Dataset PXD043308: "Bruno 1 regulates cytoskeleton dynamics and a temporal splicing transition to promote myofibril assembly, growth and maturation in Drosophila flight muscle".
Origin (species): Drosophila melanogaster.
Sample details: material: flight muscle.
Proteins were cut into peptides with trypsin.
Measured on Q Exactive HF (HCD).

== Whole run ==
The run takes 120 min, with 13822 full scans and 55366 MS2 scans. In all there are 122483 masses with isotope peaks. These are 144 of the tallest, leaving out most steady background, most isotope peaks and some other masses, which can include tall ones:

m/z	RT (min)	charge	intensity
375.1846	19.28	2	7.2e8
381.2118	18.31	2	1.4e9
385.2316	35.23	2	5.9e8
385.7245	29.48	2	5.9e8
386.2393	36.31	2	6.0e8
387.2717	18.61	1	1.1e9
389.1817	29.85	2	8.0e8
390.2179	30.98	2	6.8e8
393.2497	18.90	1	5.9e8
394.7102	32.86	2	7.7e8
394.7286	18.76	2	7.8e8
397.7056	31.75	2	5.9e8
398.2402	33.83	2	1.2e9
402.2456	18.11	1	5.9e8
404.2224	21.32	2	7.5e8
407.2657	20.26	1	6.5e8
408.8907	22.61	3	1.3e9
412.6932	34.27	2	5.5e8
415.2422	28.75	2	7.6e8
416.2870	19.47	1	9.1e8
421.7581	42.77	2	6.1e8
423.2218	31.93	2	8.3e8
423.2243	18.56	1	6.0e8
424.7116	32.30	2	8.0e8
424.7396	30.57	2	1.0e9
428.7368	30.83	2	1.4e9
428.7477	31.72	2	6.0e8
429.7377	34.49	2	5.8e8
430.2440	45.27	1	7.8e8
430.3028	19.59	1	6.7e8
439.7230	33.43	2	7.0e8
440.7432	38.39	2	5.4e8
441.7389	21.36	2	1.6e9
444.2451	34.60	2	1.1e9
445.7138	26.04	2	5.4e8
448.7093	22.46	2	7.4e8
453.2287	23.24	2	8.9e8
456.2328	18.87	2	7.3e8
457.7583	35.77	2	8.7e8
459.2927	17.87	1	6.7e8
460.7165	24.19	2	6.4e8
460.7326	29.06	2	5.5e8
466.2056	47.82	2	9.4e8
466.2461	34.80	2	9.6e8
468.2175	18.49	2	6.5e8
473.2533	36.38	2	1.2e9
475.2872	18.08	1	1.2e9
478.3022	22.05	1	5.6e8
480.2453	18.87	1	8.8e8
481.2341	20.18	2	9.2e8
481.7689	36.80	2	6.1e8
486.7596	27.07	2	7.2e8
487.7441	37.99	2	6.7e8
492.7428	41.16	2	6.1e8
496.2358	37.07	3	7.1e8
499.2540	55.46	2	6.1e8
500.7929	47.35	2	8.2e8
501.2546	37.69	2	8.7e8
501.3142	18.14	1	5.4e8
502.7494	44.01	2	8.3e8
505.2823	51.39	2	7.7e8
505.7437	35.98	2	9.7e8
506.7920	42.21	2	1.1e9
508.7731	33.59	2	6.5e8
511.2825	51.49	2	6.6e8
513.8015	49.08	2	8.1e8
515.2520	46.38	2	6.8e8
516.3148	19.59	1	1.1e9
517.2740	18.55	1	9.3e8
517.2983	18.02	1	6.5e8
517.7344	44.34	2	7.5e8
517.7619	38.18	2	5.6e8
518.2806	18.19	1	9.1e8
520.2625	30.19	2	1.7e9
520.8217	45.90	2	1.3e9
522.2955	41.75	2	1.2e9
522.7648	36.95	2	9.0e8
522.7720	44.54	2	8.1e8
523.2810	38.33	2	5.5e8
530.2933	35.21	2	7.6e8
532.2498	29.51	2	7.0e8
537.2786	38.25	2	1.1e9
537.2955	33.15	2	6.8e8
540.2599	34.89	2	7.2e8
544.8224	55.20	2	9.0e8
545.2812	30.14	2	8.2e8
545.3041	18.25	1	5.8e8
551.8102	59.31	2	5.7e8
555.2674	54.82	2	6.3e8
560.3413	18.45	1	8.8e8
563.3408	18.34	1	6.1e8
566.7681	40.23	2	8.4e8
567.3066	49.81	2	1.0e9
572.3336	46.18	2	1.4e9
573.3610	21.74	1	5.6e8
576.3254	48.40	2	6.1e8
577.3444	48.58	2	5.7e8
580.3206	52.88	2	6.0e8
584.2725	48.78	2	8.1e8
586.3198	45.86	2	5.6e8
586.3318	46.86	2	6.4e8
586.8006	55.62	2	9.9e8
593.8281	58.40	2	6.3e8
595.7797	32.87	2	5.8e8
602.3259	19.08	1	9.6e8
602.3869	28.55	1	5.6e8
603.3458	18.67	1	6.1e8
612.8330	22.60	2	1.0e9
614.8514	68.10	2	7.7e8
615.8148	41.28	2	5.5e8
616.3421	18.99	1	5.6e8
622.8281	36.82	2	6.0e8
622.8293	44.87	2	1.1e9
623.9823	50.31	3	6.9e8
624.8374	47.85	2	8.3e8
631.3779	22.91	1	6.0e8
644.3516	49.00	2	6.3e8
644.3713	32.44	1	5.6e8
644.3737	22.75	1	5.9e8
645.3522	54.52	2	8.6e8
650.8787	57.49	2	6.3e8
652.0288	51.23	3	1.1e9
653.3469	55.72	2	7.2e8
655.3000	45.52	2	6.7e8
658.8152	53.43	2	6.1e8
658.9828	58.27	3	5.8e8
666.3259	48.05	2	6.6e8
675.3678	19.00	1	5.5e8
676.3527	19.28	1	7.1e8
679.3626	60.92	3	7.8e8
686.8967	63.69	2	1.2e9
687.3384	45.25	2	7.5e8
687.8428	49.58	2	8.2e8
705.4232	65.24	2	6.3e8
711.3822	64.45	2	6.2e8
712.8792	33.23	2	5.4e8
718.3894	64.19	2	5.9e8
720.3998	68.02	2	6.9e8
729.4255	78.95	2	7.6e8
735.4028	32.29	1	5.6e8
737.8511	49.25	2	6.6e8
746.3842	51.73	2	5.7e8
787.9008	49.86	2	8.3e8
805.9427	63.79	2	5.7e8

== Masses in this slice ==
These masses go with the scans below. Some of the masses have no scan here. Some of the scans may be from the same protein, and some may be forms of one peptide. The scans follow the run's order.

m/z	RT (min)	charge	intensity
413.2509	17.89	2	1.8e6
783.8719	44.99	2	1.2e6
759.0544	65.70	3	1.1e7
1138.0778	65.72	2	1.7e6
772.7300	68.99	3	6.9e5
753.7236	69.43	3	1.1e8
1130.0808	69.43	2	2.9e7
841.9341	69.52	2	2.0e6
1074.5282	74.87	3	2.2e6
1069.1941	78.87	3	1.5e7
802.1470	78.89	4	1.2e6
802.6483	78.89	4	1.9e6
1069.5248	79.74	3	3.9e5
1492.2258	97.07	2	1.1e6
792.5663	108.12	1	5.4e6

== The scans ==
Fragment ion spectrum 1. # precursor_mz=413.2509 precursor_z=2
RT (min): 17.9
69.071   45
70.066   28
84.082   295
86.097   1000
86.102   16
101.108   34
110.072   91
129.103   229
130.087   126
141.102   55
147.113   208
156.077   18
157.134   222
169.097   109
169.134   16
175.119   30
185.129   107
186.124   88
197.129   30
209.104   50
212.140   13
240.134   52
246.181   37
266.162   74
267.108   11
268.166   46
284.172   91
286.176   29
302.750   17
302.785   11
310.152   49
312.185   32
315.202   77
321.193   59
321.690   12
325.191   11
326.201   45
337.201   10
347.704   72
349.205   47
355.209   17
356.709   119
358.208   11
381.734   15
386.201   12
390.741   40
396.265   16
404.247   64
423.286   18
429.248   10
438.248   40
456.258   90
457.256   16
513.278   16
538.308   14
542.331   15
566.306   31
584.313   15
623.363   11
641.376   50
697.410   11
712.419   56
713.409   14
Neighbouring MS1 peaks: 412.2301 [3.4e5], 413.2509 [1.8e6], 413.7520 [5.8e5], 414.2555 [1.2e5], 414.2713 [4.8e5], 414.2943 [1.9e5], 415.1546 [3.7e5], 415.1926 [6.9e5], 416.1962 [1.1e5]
Proposed peptide: IAK[Carbamidomethyl]TAHK
ID confidence: 0.75
Also possible: none
Marked peaks:
ion	m/z
imm(K-NH3)	84.08
imm(L/I)	86.10
imm(K)	101.11
imm(H)	110.07
y1-H2O	129.10
y1-NH3	130.09
y1	147.11
a2	157.13
b2	185.13
int AH	209.10
y2-H2O	266.16
y2	284.17
int TAH	310.15
y5-H2O²⁺	312.19
y5²⁺	321.19
y3-H2O	337.20
y6-H2O²⁺	347.70
y3	355.21
y6²⁺	356.71
int AK[Carbamidomethyl]T	358.21
parent-H2O²⁺	404.25
int AK[Carbamidomethyl]TA	429.25
y4-H2O	438.25
y4	456.26
b5	542.33
y5-H2O	623.36
y5	641.38
y6	712.42

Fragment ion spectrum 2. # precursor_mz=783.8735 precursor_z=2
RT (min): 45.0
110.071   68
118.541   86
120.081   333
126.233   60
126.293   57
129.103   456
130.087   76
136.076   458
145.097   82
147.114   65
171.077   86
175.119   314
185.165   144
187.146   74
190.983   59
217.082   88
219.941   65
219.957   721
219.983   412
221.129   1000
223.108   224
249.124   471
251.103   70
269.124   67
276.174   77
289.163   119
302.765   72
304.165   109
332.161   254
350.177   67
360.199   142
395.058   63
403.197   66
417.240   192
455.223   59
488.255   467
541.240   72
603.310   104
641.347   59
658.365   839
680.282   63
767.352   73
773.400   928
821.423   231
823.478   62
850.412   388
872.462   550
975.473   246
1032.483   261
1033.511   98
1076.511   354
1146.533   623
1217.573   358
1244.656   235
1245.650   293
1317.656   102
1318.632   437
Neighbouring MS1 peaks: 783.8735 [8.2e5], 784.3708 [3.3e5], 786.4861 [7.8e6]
Proposed peptide: TFTANC[Carbamidomethyl]VN[Deamidated]GIQANR
ID confidence: 0.99
Also possible: none
Marked peaks:
ion	m/z
imm(F)	120.08
y1	175.12
a2	221.13
b2	249.12
y2	289.16
b3-H2O	332.16
b3	350.18
y3	360.20
b4-H2O	403.20
y4	488.26
y6-NH3	641.35
y6	658.37
y7	773.40
y8	872.46
y9	1032.48
y10	1146.53
y11	1217.57
y12	1318.63

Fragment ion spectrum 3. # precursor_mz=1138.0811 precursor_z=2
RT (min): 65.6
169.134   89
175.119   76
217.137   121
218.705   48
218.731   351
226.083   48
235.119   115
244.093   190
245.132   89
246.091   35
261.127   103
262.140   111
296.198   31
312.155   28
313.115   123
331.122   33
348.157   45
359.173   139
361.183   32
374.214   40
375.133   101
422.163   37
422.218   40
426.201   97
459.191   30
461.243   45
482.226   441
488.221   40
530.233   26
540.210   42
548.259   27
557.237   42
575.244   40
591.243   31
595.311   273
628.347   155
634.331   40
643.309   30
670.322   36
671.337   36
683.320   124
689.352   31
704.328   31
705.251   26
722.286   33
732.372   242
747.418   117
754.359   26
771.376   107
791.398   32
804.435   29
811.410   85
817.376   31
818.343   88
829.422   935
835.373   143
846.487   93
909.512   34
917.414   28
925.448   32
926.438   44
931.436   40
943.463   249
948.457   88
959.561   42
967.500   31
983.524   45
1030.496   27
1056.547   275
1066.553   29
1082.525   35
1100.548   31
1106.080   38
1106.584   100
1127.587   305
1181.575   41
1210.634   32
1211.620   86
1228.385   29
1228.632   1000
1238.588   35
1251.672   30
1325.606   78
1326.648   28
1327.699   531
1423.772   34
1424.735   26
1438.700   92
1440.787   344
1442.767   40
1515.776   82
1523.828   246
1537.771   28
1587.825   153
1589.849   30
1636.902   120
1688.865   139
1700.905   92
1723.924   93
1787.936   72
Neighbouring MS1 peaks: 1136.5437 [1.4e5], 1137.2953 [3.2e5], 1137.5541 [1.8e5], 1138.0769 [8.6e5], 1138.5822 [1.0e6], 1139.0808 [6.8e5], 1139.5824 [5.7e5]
Proposed peptide: IMNESLM[Oxidation]LVTALNPHIGYDK
ID confidence: 0.99
Also possible: none
Marked peaks:
ion	m/z
a2	217.14
int NE-H2O	226.08
int PH	235.12
int NE	244.09
b2	245.13
int MN	246.09
int LM[Oxidation]	261.13
y2	262.14
int NES-H2O	313.12
int NES	331.12
int SLM[Oxidation]	348.16
b3	359.17
int LM[Oxidation]L	374.21
int MNE	375.13
int SLM[Oxidation]L	461.24
y4	482.23
b4	488.22
b5-H2O	557.24
b5	575.24
y5	595.31
b6-H2O	670.32
int PHIGYD	683.32
y6	732.37
b7-CH4SO	771.38
y7-H2O	811.41
b7-NH3	818.34
y7	829.42
b7	835.37
y8-H2O	925.45
y8-NH3	926.44
b8-NH3	931.44
y8	943.46
b8	948.46
b9-CH4SO	983.52
b9-NH3	1030.50
y9	1056.55
parent-CH4SO²⁺	1106.08
y10	1127.59
y11-H2O	1210.63
y11-NH3	1211.62
y11	1228.63
y12	1327.70
y13-NH3	1423.77
y13	1440.79
y14-CH4SO	1523.83
y14	1587.83
y15-CH4SO	1636.90
y15	1700.91
y16	1787.94

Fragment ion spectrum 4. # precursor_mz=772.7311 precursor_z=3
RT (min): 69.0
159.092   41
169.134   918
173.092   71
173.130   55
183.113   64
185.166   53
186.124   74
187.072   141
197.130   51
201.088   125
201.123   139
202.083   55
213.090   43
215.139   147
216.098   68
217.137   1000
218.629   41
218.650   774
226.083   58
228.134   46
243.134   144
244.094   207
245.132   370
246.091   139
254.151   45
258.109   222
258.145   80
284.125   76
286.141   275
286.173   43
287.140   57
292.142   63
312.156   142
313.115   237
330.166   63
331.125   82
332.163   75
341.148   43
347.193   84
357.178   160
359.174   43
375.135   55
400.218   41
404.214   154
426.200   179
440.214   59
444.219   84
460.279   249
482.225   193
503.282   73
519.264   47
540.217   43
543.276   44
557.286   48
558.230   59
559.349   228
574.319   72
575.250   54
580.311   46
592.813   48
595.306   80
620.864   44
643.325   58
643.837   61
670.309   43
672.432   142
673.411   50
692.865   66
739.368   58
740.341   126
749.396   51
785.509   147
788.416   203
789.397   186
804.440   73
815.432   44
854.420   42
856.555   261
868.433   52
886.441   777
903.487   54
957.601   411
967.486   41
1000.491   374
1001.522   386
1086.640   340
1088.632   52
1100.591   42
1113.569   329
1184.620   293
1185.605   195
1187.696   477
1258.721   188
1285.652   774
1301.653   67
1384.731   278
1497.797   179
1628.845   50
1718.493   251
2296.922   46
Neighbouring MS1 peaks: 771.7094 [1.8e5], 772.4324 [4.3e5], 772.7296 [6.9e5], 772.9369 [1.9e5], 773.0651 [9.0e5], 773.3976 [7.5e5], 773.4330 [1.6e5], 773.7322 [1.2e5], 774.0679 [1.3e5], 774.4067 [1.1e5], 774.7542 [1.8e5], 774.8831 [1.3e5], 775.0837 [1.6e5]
Relative to scan 3, the neutral mass is about 41.02 Da heavier. The peaks in common include scan 3's b2, b3, b5, y4 and y5. Shifted by that mass: scan 3's y14 to 1628.85.
Proposed peptide: IMNESLMLVTALNPH[Carbamidomethyl]IGYDK
ID confidence: 0.90
Also possible: none
Marked peaks:
ion	m/z
a2	217.14
b2	245.13
int ESL-H2O	312.16
int NES-H2O	313.12
int ESL	330.17
int NES	331.13
int SLM	332.16
b3	359.17
int MNE	375.14
int TALN	400.22
y4	482.23
int LNPH[Carbamidomethyl]	519.26
y9²⁺	557.29
b5-NH3	558.23
b5	575.25
y10²⁺	592.81
y5	595.31
y11²⁺	643.33
y12²⁺	692.87
int PH[Carbamidomethyl]IGYD	740.34
y13²⁺	749.40
y6	789.40
y7-H2O	868.43
y7	886.44
y8	1000.49
y9	1113.57
y10	1184.62
b11-H2O	1185.61
y11	1285.65
y12	1384.73
y13	1497.80
y14	1628.85

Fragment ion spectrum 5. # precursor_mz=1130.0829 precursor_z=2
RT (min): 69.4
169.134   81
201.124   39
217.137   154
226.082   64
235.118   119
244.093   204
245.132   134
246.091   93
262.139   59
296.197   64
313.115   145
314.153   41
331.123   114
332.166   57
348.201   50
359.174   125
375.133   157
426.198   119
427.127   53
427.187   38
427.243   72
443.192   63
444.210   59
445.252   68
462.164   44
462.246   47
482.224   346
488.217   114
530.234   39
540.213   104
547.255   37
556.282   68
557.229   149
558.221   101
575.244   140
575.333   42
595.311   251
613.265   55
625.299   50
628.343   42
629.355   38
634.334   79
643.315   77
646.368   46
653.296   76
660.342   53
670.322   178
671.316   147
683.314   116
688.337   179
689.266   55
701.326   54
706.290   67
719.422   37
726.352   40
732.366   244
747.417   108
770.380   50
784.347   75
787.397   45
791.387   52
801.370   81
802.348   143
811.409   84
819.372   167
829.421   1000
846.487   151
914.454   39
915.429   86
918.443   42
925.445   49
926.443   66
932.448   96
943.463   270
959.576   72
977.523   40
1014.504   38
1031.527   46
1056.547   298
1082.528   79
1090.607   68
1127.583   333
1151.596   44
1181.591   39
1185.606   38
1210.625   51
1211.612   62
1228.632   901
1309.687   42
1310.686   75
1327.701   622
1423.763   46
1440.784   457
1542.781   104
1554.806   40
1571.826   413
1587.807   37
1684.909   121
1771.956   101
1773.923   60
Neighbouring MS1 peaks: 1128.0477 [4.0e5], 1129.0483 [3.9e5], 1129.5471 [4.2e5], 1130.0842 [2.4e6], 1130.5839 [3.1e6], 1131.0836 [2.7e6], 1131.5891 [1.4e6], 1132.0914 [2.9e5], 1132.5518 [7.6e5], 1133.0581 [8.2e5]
Compared with scan 4, this peptide measures about 57.02 Da lighter. Recurring here: that scan's b2, b3, b5, y4 and y5. Moved by the same mass: scan 4's y6 to 732.37, y7 to 829.42, y8 to 943.46, y9 to 1056.55, y10 to 1127.58.
Proposed peptide: IMNESLMLVTALNPHIGYDK
ID confidence: 0.99
Also possible: none
Marked peaks:
ion	m/z
int SL	201.12
a2	217.14
int NE-H2O	226.08
int PH	235.12
int NE	244.09
b2	245.13
int MN	246.09
y2	262.14
int NES-H2O	313.12
int SLM-H2O	314.15
int NES	331.12
int SLM	332.17
int PHI	348.20
b3	359.17
int MNE	375.13
int NESL	444.21
int MNES	462.16
int LNPH	462.25
y4	482.22
b4	488.22
a5	547.26
b5-NH3	558.22
b5	575.24
y5	595.31
a6	660.34
b6-H2O	670.32
int PHIGYD	683.31
b6	688.34
y6	732.37
b7-H2O	801.37
b7-NH3	802.35
y7-H2O	811.41
b7	819.37
y7	829.42
b8-H2O	914.45
b8-NH3	915.43
y8-H2O	925.45
y8-NH3	926.44
y8	943.46
b9-NH3	1014.50
b9	1031.53
y9	1056.55
y10	1127.58
b11-H2O	1185.61
y11-H2O	1210.63
y11-NH3	1211.61
y11	1228.63
y12-H2O	1309.69
y12	1327.70
y13-NH3	1423.76
y13	1440.78
y14-NH3	1554.81
y14	1571.83
y15	1684.91
y16	1771.96

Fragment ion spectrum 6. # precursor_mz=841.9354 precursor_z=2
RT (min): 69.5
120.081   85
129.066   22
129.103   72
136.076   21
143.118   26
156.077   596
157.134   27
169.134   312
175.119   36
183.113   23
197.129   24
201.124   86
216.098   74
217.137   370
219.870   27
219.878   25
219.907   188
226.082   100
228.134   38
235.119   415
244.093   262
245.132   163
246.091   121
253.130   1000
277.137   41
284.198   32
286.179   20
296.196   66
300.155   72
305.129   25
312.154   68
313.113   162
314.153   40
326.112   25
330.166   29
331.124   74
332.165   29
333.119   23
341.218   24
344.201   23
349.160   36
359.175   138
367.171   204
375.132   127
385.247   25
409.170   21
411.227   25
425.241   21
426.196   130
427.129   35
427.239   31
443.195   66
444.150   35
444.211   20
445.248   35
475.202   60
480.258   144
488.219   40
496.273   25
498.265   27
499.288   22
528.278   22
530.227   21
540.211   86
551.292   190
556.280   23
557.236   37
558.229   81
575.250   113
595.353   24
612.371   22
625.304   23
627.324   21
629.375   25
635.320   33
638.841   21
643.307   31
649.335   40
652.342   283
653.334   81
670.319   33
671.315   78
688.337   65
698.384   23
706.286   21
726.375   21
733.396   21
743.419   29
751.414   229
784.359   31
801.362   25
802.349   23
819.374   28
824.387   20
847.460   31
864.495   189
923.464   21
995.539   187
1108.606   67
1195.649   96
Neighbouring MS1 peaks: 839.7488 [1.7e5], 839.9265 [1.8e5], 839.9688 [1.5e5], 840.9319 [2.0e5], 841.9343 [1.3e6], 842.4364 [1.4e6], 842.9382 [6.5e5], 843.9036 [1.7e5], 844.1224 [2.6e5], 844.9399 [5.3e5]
Against scan 5, the neutral mass is about 576.30 Da lighter. Shared peaks include scan 5's b2, b3, b4, b5, b6 and b7. Shifted by that mass: scan 5's y6 to 156.08 (y1 here), y7 to 253.13 (y2 here), y8 to 367.17 (y3 here), y9 to 480.26 (y4 here), y10 to 551.29 (y5 here).
Proposed peptide: IMNESLMLVTALNPH
ID confidence: 0.99
Also possible: none
Marked peaks:
ion	m/z
y1	156.08
int SL-H2O	183.11
int SL	201.12
int NE-CO	216.10
a2	217.14
int NE-H2O	226.08
int LN	228.13
y2-H2O	235.12
int NE	244.09
b2	245.13
int MN	246.09
y2	253.13
int TAL	286.18
int ESL-H2O	312.15
int NES-H2O	313.11
int SLM-H2O	314.15
int ESL	330.17
int NES	331.12
int SLM	332.17
int MLV	344.20
y3-H2O	349.16
b3	359.18
y3	367.17
int MNE	375.13
int LVTA	385.25
int NESL	444.21
int SLML	445.25
y4	480.26
b4	488.22
y9²⁺	498.27
y5	551.29
b5-H2O	557.24
b5-NH3	558.23
b5	575.25
y6-NH3	635.32
y6	652.34
b6-H2O	670.32
b6-NH3	671.32
b6	688.34
y7-H2O	733.40
y7	751.41
b7-H2O	801.36
b7-NH3	802.35
b7	819.37
y8-NH3	847.46
y8	864.50
y9	995.54
y11	1195.65

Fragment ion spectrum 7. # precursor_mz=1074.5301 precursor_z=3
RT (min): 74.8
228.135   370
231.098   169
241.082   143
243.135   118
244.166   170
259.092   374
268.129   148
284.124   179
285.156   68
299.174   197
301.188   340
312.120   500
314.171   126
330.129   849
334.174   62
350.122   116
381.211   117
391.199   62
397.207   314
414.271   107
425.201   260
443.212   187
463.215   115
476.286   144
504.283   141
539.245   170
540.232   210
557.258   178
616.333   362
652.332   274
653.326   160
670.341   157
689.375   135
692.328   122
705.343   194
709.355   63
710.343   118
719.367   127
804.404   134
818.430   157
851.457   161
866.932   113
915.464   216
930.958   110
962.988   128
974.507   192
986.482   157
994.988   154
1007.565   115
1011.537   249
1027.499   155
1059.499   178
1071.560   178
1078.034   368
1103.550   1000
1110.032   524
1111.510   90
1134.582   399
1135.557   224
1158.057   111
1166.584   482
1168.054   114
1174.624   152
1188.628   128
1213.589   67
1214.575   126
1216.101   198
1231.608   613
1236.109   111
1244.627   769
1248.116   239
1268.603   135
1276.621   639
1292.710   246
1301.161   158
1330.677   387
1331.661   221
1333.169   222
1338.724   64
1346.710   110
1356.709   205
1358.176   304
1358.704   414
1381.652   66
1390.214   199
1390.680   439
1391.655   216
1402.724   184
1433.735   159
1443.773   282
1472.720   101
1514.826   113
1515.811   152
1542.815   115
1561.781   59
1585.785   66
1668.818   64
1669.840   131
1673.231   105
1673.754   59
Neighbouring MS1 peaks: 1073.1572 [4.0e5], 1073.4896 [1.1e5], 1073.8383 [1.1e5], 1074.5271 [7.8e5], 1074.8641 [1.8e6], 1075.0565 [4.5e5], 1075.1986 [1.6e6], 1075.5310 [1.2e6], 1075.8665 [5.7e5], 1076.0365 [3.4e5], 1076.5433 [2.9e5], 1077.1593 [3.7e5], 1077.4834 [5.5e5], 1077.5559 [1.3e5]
Proposed peptide: EEAINLGYLTEQQFNDWVRPEQM[Oxidation]LGPK
ID confidence: 0.99
Also possible: none
Marked peaks:
ion	m/z
a2	231.10
b2-H2O	241.08
y2	244.17
b2	259.09
int NLG	285.16
int AIN	299.17
y3	301.19
b3-H2O	312.12
int EAI	314.17
b3	330.13
int LGY	334.17
y4	414.27
b4-H2O	425.20
b4	443.21
b5-H2O	539.25
b5-NH3	540.23
b5	557.26
b6-H2O	652.33
b6	670.34
y6	689.38
b7-H2O	709.36
b7-NH3	710.34
y14²⁺	866.93
y8	915.46
y15²⁺	930.96
y16-CH4SO²⁺	962.99
b9-NH3	986.48
y16²⁺	994.99
y9-CH4SO	1007.57
y17²⁺	1059.50
y9	1071.56
y18-CH4SO²⁺	1078.03
y18²⁺	1110.03
y19-CH4SO²⁺	1134.58
y19-NH3²⁺	1158.06
y19²⁺	1166.58
y20-CH4SO²⁺	1216.10
y21-CH4SO²⁺	1244.63
y20²⁺	1248.12
y21²⁺	1276.62
y11-CH4SO	1292.71
y22-CH4SO²⁺	1301.16
y22²⁺	1333.17
y11	1356.71
y23-NH3²⁺	1381.65
y13	1585.79

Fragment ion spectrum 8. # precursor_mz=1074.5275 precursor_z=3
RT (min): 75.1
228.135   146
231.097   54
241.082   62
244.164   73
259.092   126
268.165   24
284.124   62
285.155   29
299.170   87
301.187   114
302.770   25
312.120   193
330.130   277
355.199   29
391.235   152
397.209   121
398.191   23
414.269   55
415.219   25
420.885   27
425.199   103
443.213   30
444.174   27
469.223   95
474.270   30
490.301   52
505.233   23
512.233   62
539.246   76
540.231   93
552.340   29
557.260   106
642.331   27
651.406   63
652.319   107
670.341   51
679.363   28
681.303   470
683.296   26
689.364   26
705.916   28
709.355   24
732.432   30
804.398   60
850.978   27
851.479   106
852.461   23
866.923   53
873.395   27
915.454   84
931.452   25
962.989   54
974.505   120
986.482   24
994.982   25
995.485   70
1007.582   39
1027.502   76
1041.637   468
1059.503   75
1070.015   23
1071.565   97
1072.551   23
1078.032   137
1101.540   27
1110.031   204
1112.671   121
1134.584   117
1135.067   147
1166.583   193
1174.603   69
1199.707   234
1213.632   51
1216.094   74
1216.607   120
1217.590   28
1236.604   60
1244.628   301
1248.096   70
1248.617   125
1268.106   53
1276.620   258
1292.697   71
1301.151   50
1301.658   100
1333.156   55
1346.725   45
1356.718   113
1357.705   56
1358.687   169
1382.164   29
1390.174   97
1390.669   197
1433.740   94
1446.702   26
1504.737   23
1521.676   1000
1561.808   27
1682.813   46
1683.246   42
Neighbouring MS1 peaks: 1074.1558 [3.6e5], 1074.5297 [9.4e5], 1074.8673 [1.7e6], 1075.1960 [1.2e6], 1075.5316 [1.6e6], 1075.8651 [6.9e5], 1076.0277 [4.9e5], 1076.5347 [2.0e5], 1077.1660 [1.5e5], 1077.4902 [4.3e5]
Same precursor as scan 7 and at about the same time. The peaks in common include that scan's y14²⁺, y16²⁺, y17²⁺, y18²⁺, y19²⁺, y20²⁺, y21²⁺ and y22²⁺.
Proposed peptide: EEAINLGYLTEQQFNDWVRPEQM[Oxidation]LGPK
ID confidence: 0.99
Also possible: none
Marked peaks:
ion	m/z
a2	231.10
b2-H2O	241.08
y2	244.16
b2	259.09
int LGP	268.17
int NLG	285.16
int AIN	299.17
y3	301.19
b3-H2O	312.12
b3	330.13
y4	414.27
a4	415.22
b4-H2O	425.20
b4	443.21
b5-H2O	539.25
b5-NH3	540.23
b5	557.26
b6-H2O	652.32
b6	670.34
y6	689.36
b7-H2O	709.36
y14²⁺	866.92
b8-NH3	873.40
y8	915.45
y16-CH4SO²⁺	962.99
b9-NH3	986.48
y16²⁺	994.98
y17-CH4SO²⁺	1027.50
y17²⁺	1059.50
y9	1071.57
y18-CH4SO²⁺	1078.03
y18-NH3²⁺	1101.54
y18²⁺	1110.03
y19²⁺	1166.58
y20²⁺	1248.10
y21-NH3²⁺	1268.11
y21²⁺	1276.62
y22-CH4SO²⁺	1301.15
y22-CH4SO²⁺+i	1301.66
y22²⁺	1333.16
y11	1356.72
y23²⁺	1390.17
y23²⁺+i	1390.67
y24²⁺	1446.70

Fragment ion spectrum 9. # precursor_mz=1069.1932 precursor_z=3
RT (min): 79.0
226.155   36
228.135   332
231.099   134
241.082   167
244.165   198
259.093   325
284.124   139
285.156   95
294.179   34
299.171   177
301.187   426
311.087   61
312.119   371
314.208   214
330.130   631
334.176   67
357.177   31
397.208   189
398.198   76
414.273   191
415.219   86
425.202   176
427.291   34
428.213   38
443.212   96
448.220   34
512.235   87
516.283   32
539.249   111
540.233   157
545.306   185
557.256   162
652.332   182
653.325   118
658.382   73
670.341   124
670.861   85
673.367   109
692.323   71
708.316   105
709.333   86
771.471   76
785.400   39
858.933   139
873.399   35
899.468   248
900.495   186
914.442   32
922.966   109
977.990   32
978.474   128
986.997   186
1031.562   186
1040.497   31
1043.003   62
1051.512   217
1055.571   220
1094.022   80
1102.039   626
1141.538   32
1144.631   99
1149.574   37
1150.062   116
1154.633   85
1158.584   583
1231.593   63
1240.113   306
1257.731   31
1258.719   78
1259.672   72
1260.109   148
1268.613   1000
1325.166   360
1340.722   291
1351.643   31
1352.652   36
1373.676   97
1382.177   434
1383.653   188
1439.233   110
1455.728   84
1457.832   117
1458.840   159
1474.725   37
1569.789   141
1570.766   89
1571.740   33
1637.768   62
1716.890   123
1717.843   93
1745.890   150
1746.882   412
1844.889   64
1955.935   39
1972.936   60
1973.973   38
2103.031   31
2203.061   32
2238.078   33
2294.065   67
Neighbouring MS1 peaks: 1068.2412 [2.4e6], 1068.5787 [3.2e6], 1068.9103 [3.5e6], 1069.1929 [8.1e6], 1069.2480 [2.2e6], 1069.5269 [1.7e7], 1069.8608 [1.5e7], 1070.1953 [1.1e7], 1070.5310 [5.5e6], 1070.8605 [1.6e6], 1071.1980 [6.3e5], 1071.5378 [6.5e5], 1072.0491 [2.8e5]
Compared with scan 8, this peptide measures about 16.00 Da lighter. Shared peaks include scan 8's b2, b3, b4, b5, b6, y2, y3 and y4. Shifted by that mass, divided by the ion's charge: scan 8's y6 to 673.37, y8 to 899.47, y9 to 1055.57, y11 to 1340.72, y14²⁺ to 858.93.
Proposed peptide: EEAINLGYLTEQQFNDWVRPEQMLGPK
ID confidence: 0.99
Also possible: none
Marked peaks:
ion	m/z
y2-H2O	226.16
int IN	228.14
a2	231.10
b2-H2O	241.08
y2	244.17
b2	259.09
int NLG	285.16
int AIN	299.17
y3	301.19
b3-H2O	312.12
b3	330.13
int LGY	334.18
y4	414.27
a4	415.22
b4-H2O	425.20
int EAIN	428.21
b4	443.21
int NLGY	448.22
b5-H2O	539.25
b5-NH3	540.23
y5	545.31
b5	557.26
b6-H2O	652.33
b6-NH3	653.33
b6	670.34
y11²⁺	670.86
y6	673.37
y13²⁺	785.40
y14²⁺	858.93
b8-NH3	873.40
y8	899.47
y15-NH3²⁺	914.44
y15²⁺	922.97
y16-H2O²⁺	977.99
y16-NH3²⁺	978.47
y16²⁺	987.00
y17-NH3²⁺	1043.00
y17²⁺	1051.51
y9	1055.57
y18²⁺	1102.04
y19-H2O²⁺	1149.57
y19-NH3²⁺	1150.06
y10	1154.63
y19²⁺	1158.58
y20-NH3²⁺	1231.59
y20²⁺	1240.11
y21-NH3²⁺	1260.11
y21²⁺	1268.61
y22²⁺	1325.17
y11	1340.72
y23-NH3²⁺	1373.68
y23²⁺	1382.18
y12	1455.73
y13	1569.79
y15	1844.89
y16-NH3	1955.94
y16	1972.94
y18	2203.06

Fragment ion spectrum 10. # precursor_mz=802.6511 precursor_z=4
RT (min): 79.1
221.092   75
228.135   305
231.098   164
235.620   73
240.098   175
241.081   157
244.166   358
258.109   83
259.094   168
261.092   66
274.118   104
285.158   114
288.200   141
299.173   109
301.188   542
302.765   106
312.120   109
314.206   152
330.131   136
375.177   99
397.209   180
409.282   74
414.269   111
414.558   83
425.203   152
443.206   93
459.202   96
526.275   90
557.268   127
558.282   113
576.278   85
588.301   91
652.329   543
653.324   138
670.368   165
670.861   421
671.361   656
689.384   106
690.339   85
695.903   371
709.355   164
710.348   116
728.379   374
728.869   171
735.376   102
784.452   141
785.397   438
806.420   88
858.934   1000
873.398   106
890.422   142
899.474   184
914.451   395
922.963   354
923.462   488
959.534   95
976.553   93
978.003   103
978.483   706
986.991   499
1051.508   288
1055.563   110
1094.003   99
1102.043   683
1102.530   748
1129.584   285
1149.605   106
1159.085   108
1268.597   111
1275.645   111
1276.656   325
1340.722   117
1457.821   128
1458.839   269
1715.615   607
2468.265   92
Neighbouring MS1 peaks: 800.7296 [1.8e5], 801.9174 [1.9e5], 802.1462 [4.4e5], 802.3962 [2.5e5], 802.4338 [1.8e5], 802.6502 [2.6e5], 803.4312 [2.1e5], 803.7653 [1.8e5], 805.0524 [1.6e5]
Proposed peptide: EEAINLGYLTEQQFNDWVRPEQMLGPK at M+2
ID confidence: 0.99
Also possible: none
Marked peaks:
ion	m/z
int GY	221.09
int IN	228.14
a2	231.10
int EQ-H2O	240.10
b2-H2O	241.08
y2	244.17
int EQ	258.11
b2	259.09
int NLG	285.16
int AIN	299.17
y3	301.19
b3-H2O	312.12
b3	330.13
y4	414.27
b4-H2O	425.20
b4	443.21
b6-H2O	652.33
b6-NH3	653.32
y11²⁺	670.86
y11²⁺+i	671.36
b7-H2O	709.36
b7-NH3	710.35
y12²⁺	728.38
y13²⁺	785.40
y14²⁺	858.93
b8-NH3	873.40
b8	890.42
y8	899.47
y15-NH3²⁺	914.45
y15²⁺	922.96
y15²⁺+i	923.46
y16-H2O²⁺	978.00
y16-NH3²⁺	978.48
y16²⁺	986.99
y17²⁺	1051.51
y9	1055.56
y18²⁺	1102.04
y11	1340.72

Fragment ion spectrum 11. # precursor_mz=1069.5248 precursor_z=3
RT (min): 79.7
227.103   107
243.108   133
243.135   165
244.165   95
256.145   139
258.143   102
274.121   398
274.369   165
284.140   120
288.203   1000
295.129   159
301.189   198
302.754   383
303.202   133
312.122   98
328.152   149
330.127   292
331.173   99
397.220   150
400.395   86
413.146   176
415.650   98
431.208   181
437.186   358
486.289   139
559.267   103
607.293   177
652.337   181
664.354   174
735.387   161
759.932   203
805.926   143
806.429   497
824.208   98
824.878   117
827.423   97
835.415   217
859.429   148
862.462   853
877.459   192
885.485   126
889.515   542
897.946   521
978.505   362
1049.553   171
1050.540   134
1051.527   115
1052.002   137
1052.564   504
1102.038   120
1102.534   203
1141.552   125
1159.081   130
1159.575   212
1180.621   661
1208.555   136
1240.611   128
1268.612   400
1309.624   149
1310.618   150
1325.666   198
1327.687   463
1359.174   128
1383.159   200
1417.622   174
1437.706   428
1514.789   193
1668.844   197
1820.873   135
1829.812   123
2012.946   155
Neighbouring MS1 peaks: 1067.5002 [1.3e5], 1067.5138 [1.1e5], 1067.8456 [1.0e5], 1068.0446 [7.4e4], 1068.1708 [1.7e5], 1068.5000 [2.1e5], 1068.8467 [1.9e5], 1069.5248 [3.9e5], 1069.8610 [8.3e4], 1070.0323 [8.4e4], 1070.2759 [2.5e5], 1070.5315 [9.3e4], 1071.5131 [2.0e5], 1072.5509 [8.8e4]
Proposed peptide: EEAINLGYLTEQQFN[Deamidated]DWVRPEQMLGPK
ID confidence: 0.40
Also possible: EEAINLGYLTEQQFNDWVRPEQ[Deamidated]MLGPK, 0.35
Localization is not certain.
Marked peaks for the leading candidate:
ion	m/z
y2	244.17
y3	301.19
b3-H2O	312.12
b3	330.13
b6-H2O	652.34
y14²⁺	859.43
y17²⁺	1052.00
y18²⁺	1102.53
y19²⁺	1159.08
y19²⁺+i	1159.58
y20²⁺	1240.61
y22²⁺	1325.67

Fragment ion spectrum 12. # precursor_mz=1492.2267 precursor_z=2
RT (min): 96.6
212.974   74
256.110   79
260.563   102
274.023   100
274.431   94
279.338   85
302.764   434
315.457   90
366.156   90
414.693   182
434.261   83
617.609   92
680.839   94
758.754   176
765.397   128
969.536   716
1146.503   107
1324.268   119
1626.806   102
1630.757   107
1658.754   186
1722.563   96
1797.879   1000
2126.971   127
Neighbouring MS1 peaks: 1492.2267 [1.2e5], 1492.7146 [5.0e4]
Proposed peptide: no reliable match

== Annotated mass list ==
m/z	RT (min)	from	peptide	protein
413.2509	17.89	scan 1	IAK[Carbamidomethyl]TAHK (uncertain)	Fum1, if the peptide is right
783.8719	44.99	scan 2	TFTANC[Carbamidomethyl]VN[Deamidated]GIQANR	Fum1
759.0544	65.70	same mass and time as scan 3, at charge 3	IMNESLM[Oxidation]LVTALNPHIGYDK	Fum1
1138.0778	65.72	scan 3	IMNESLM[Oxidation]LVTALNPHIGYDK	Fum1
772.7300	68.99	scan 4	IMNESLMLVTALNPH[Carbamidomethyl]IGYDK	Fum1
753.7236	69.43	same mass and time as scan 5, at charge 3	IMNESLMLVTALNPHIGYDK	Fum1
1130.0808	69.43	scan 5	IMNESLMLVTALNPHIGYDK	Fum1
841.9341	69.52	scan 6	IMNESLMLVTALNPH	Fum1
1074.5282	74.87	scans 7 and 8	EEAINLGYLTEQQFNDWVRPEQM[Oxidation]LGPK	Fum1
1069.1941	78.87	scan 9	EEAINLGYLTEQQFNDWVRPEQMLGPK	Fum1
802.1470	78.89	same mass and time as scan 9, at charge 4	EEAINLGYLTEQQFNDWVRPEQMLGPK	Fum1
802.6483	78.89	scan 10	EEAINLGYLTEQQFNDWVRPEQMLGPK at M+2	Fum1
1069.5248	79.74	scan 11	EEAINLGYLTEQQFN[Deamidated]DWVRPEQMLGPK (only a guess)	Fum1, if the peptide is right
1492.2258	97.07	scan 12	unassigned	-
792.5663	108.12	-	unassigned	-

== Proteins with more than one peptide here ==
- Scans 2, 3, 4, 5, 6, 7, 8, 9 and 10: 4 peptides of fumarate hydratase (Fum1, Q8SXM1). These scans cover residues 414-427, 433-452 and 469-495 of its 495 residues. Scans 1 and 11 may belong here too.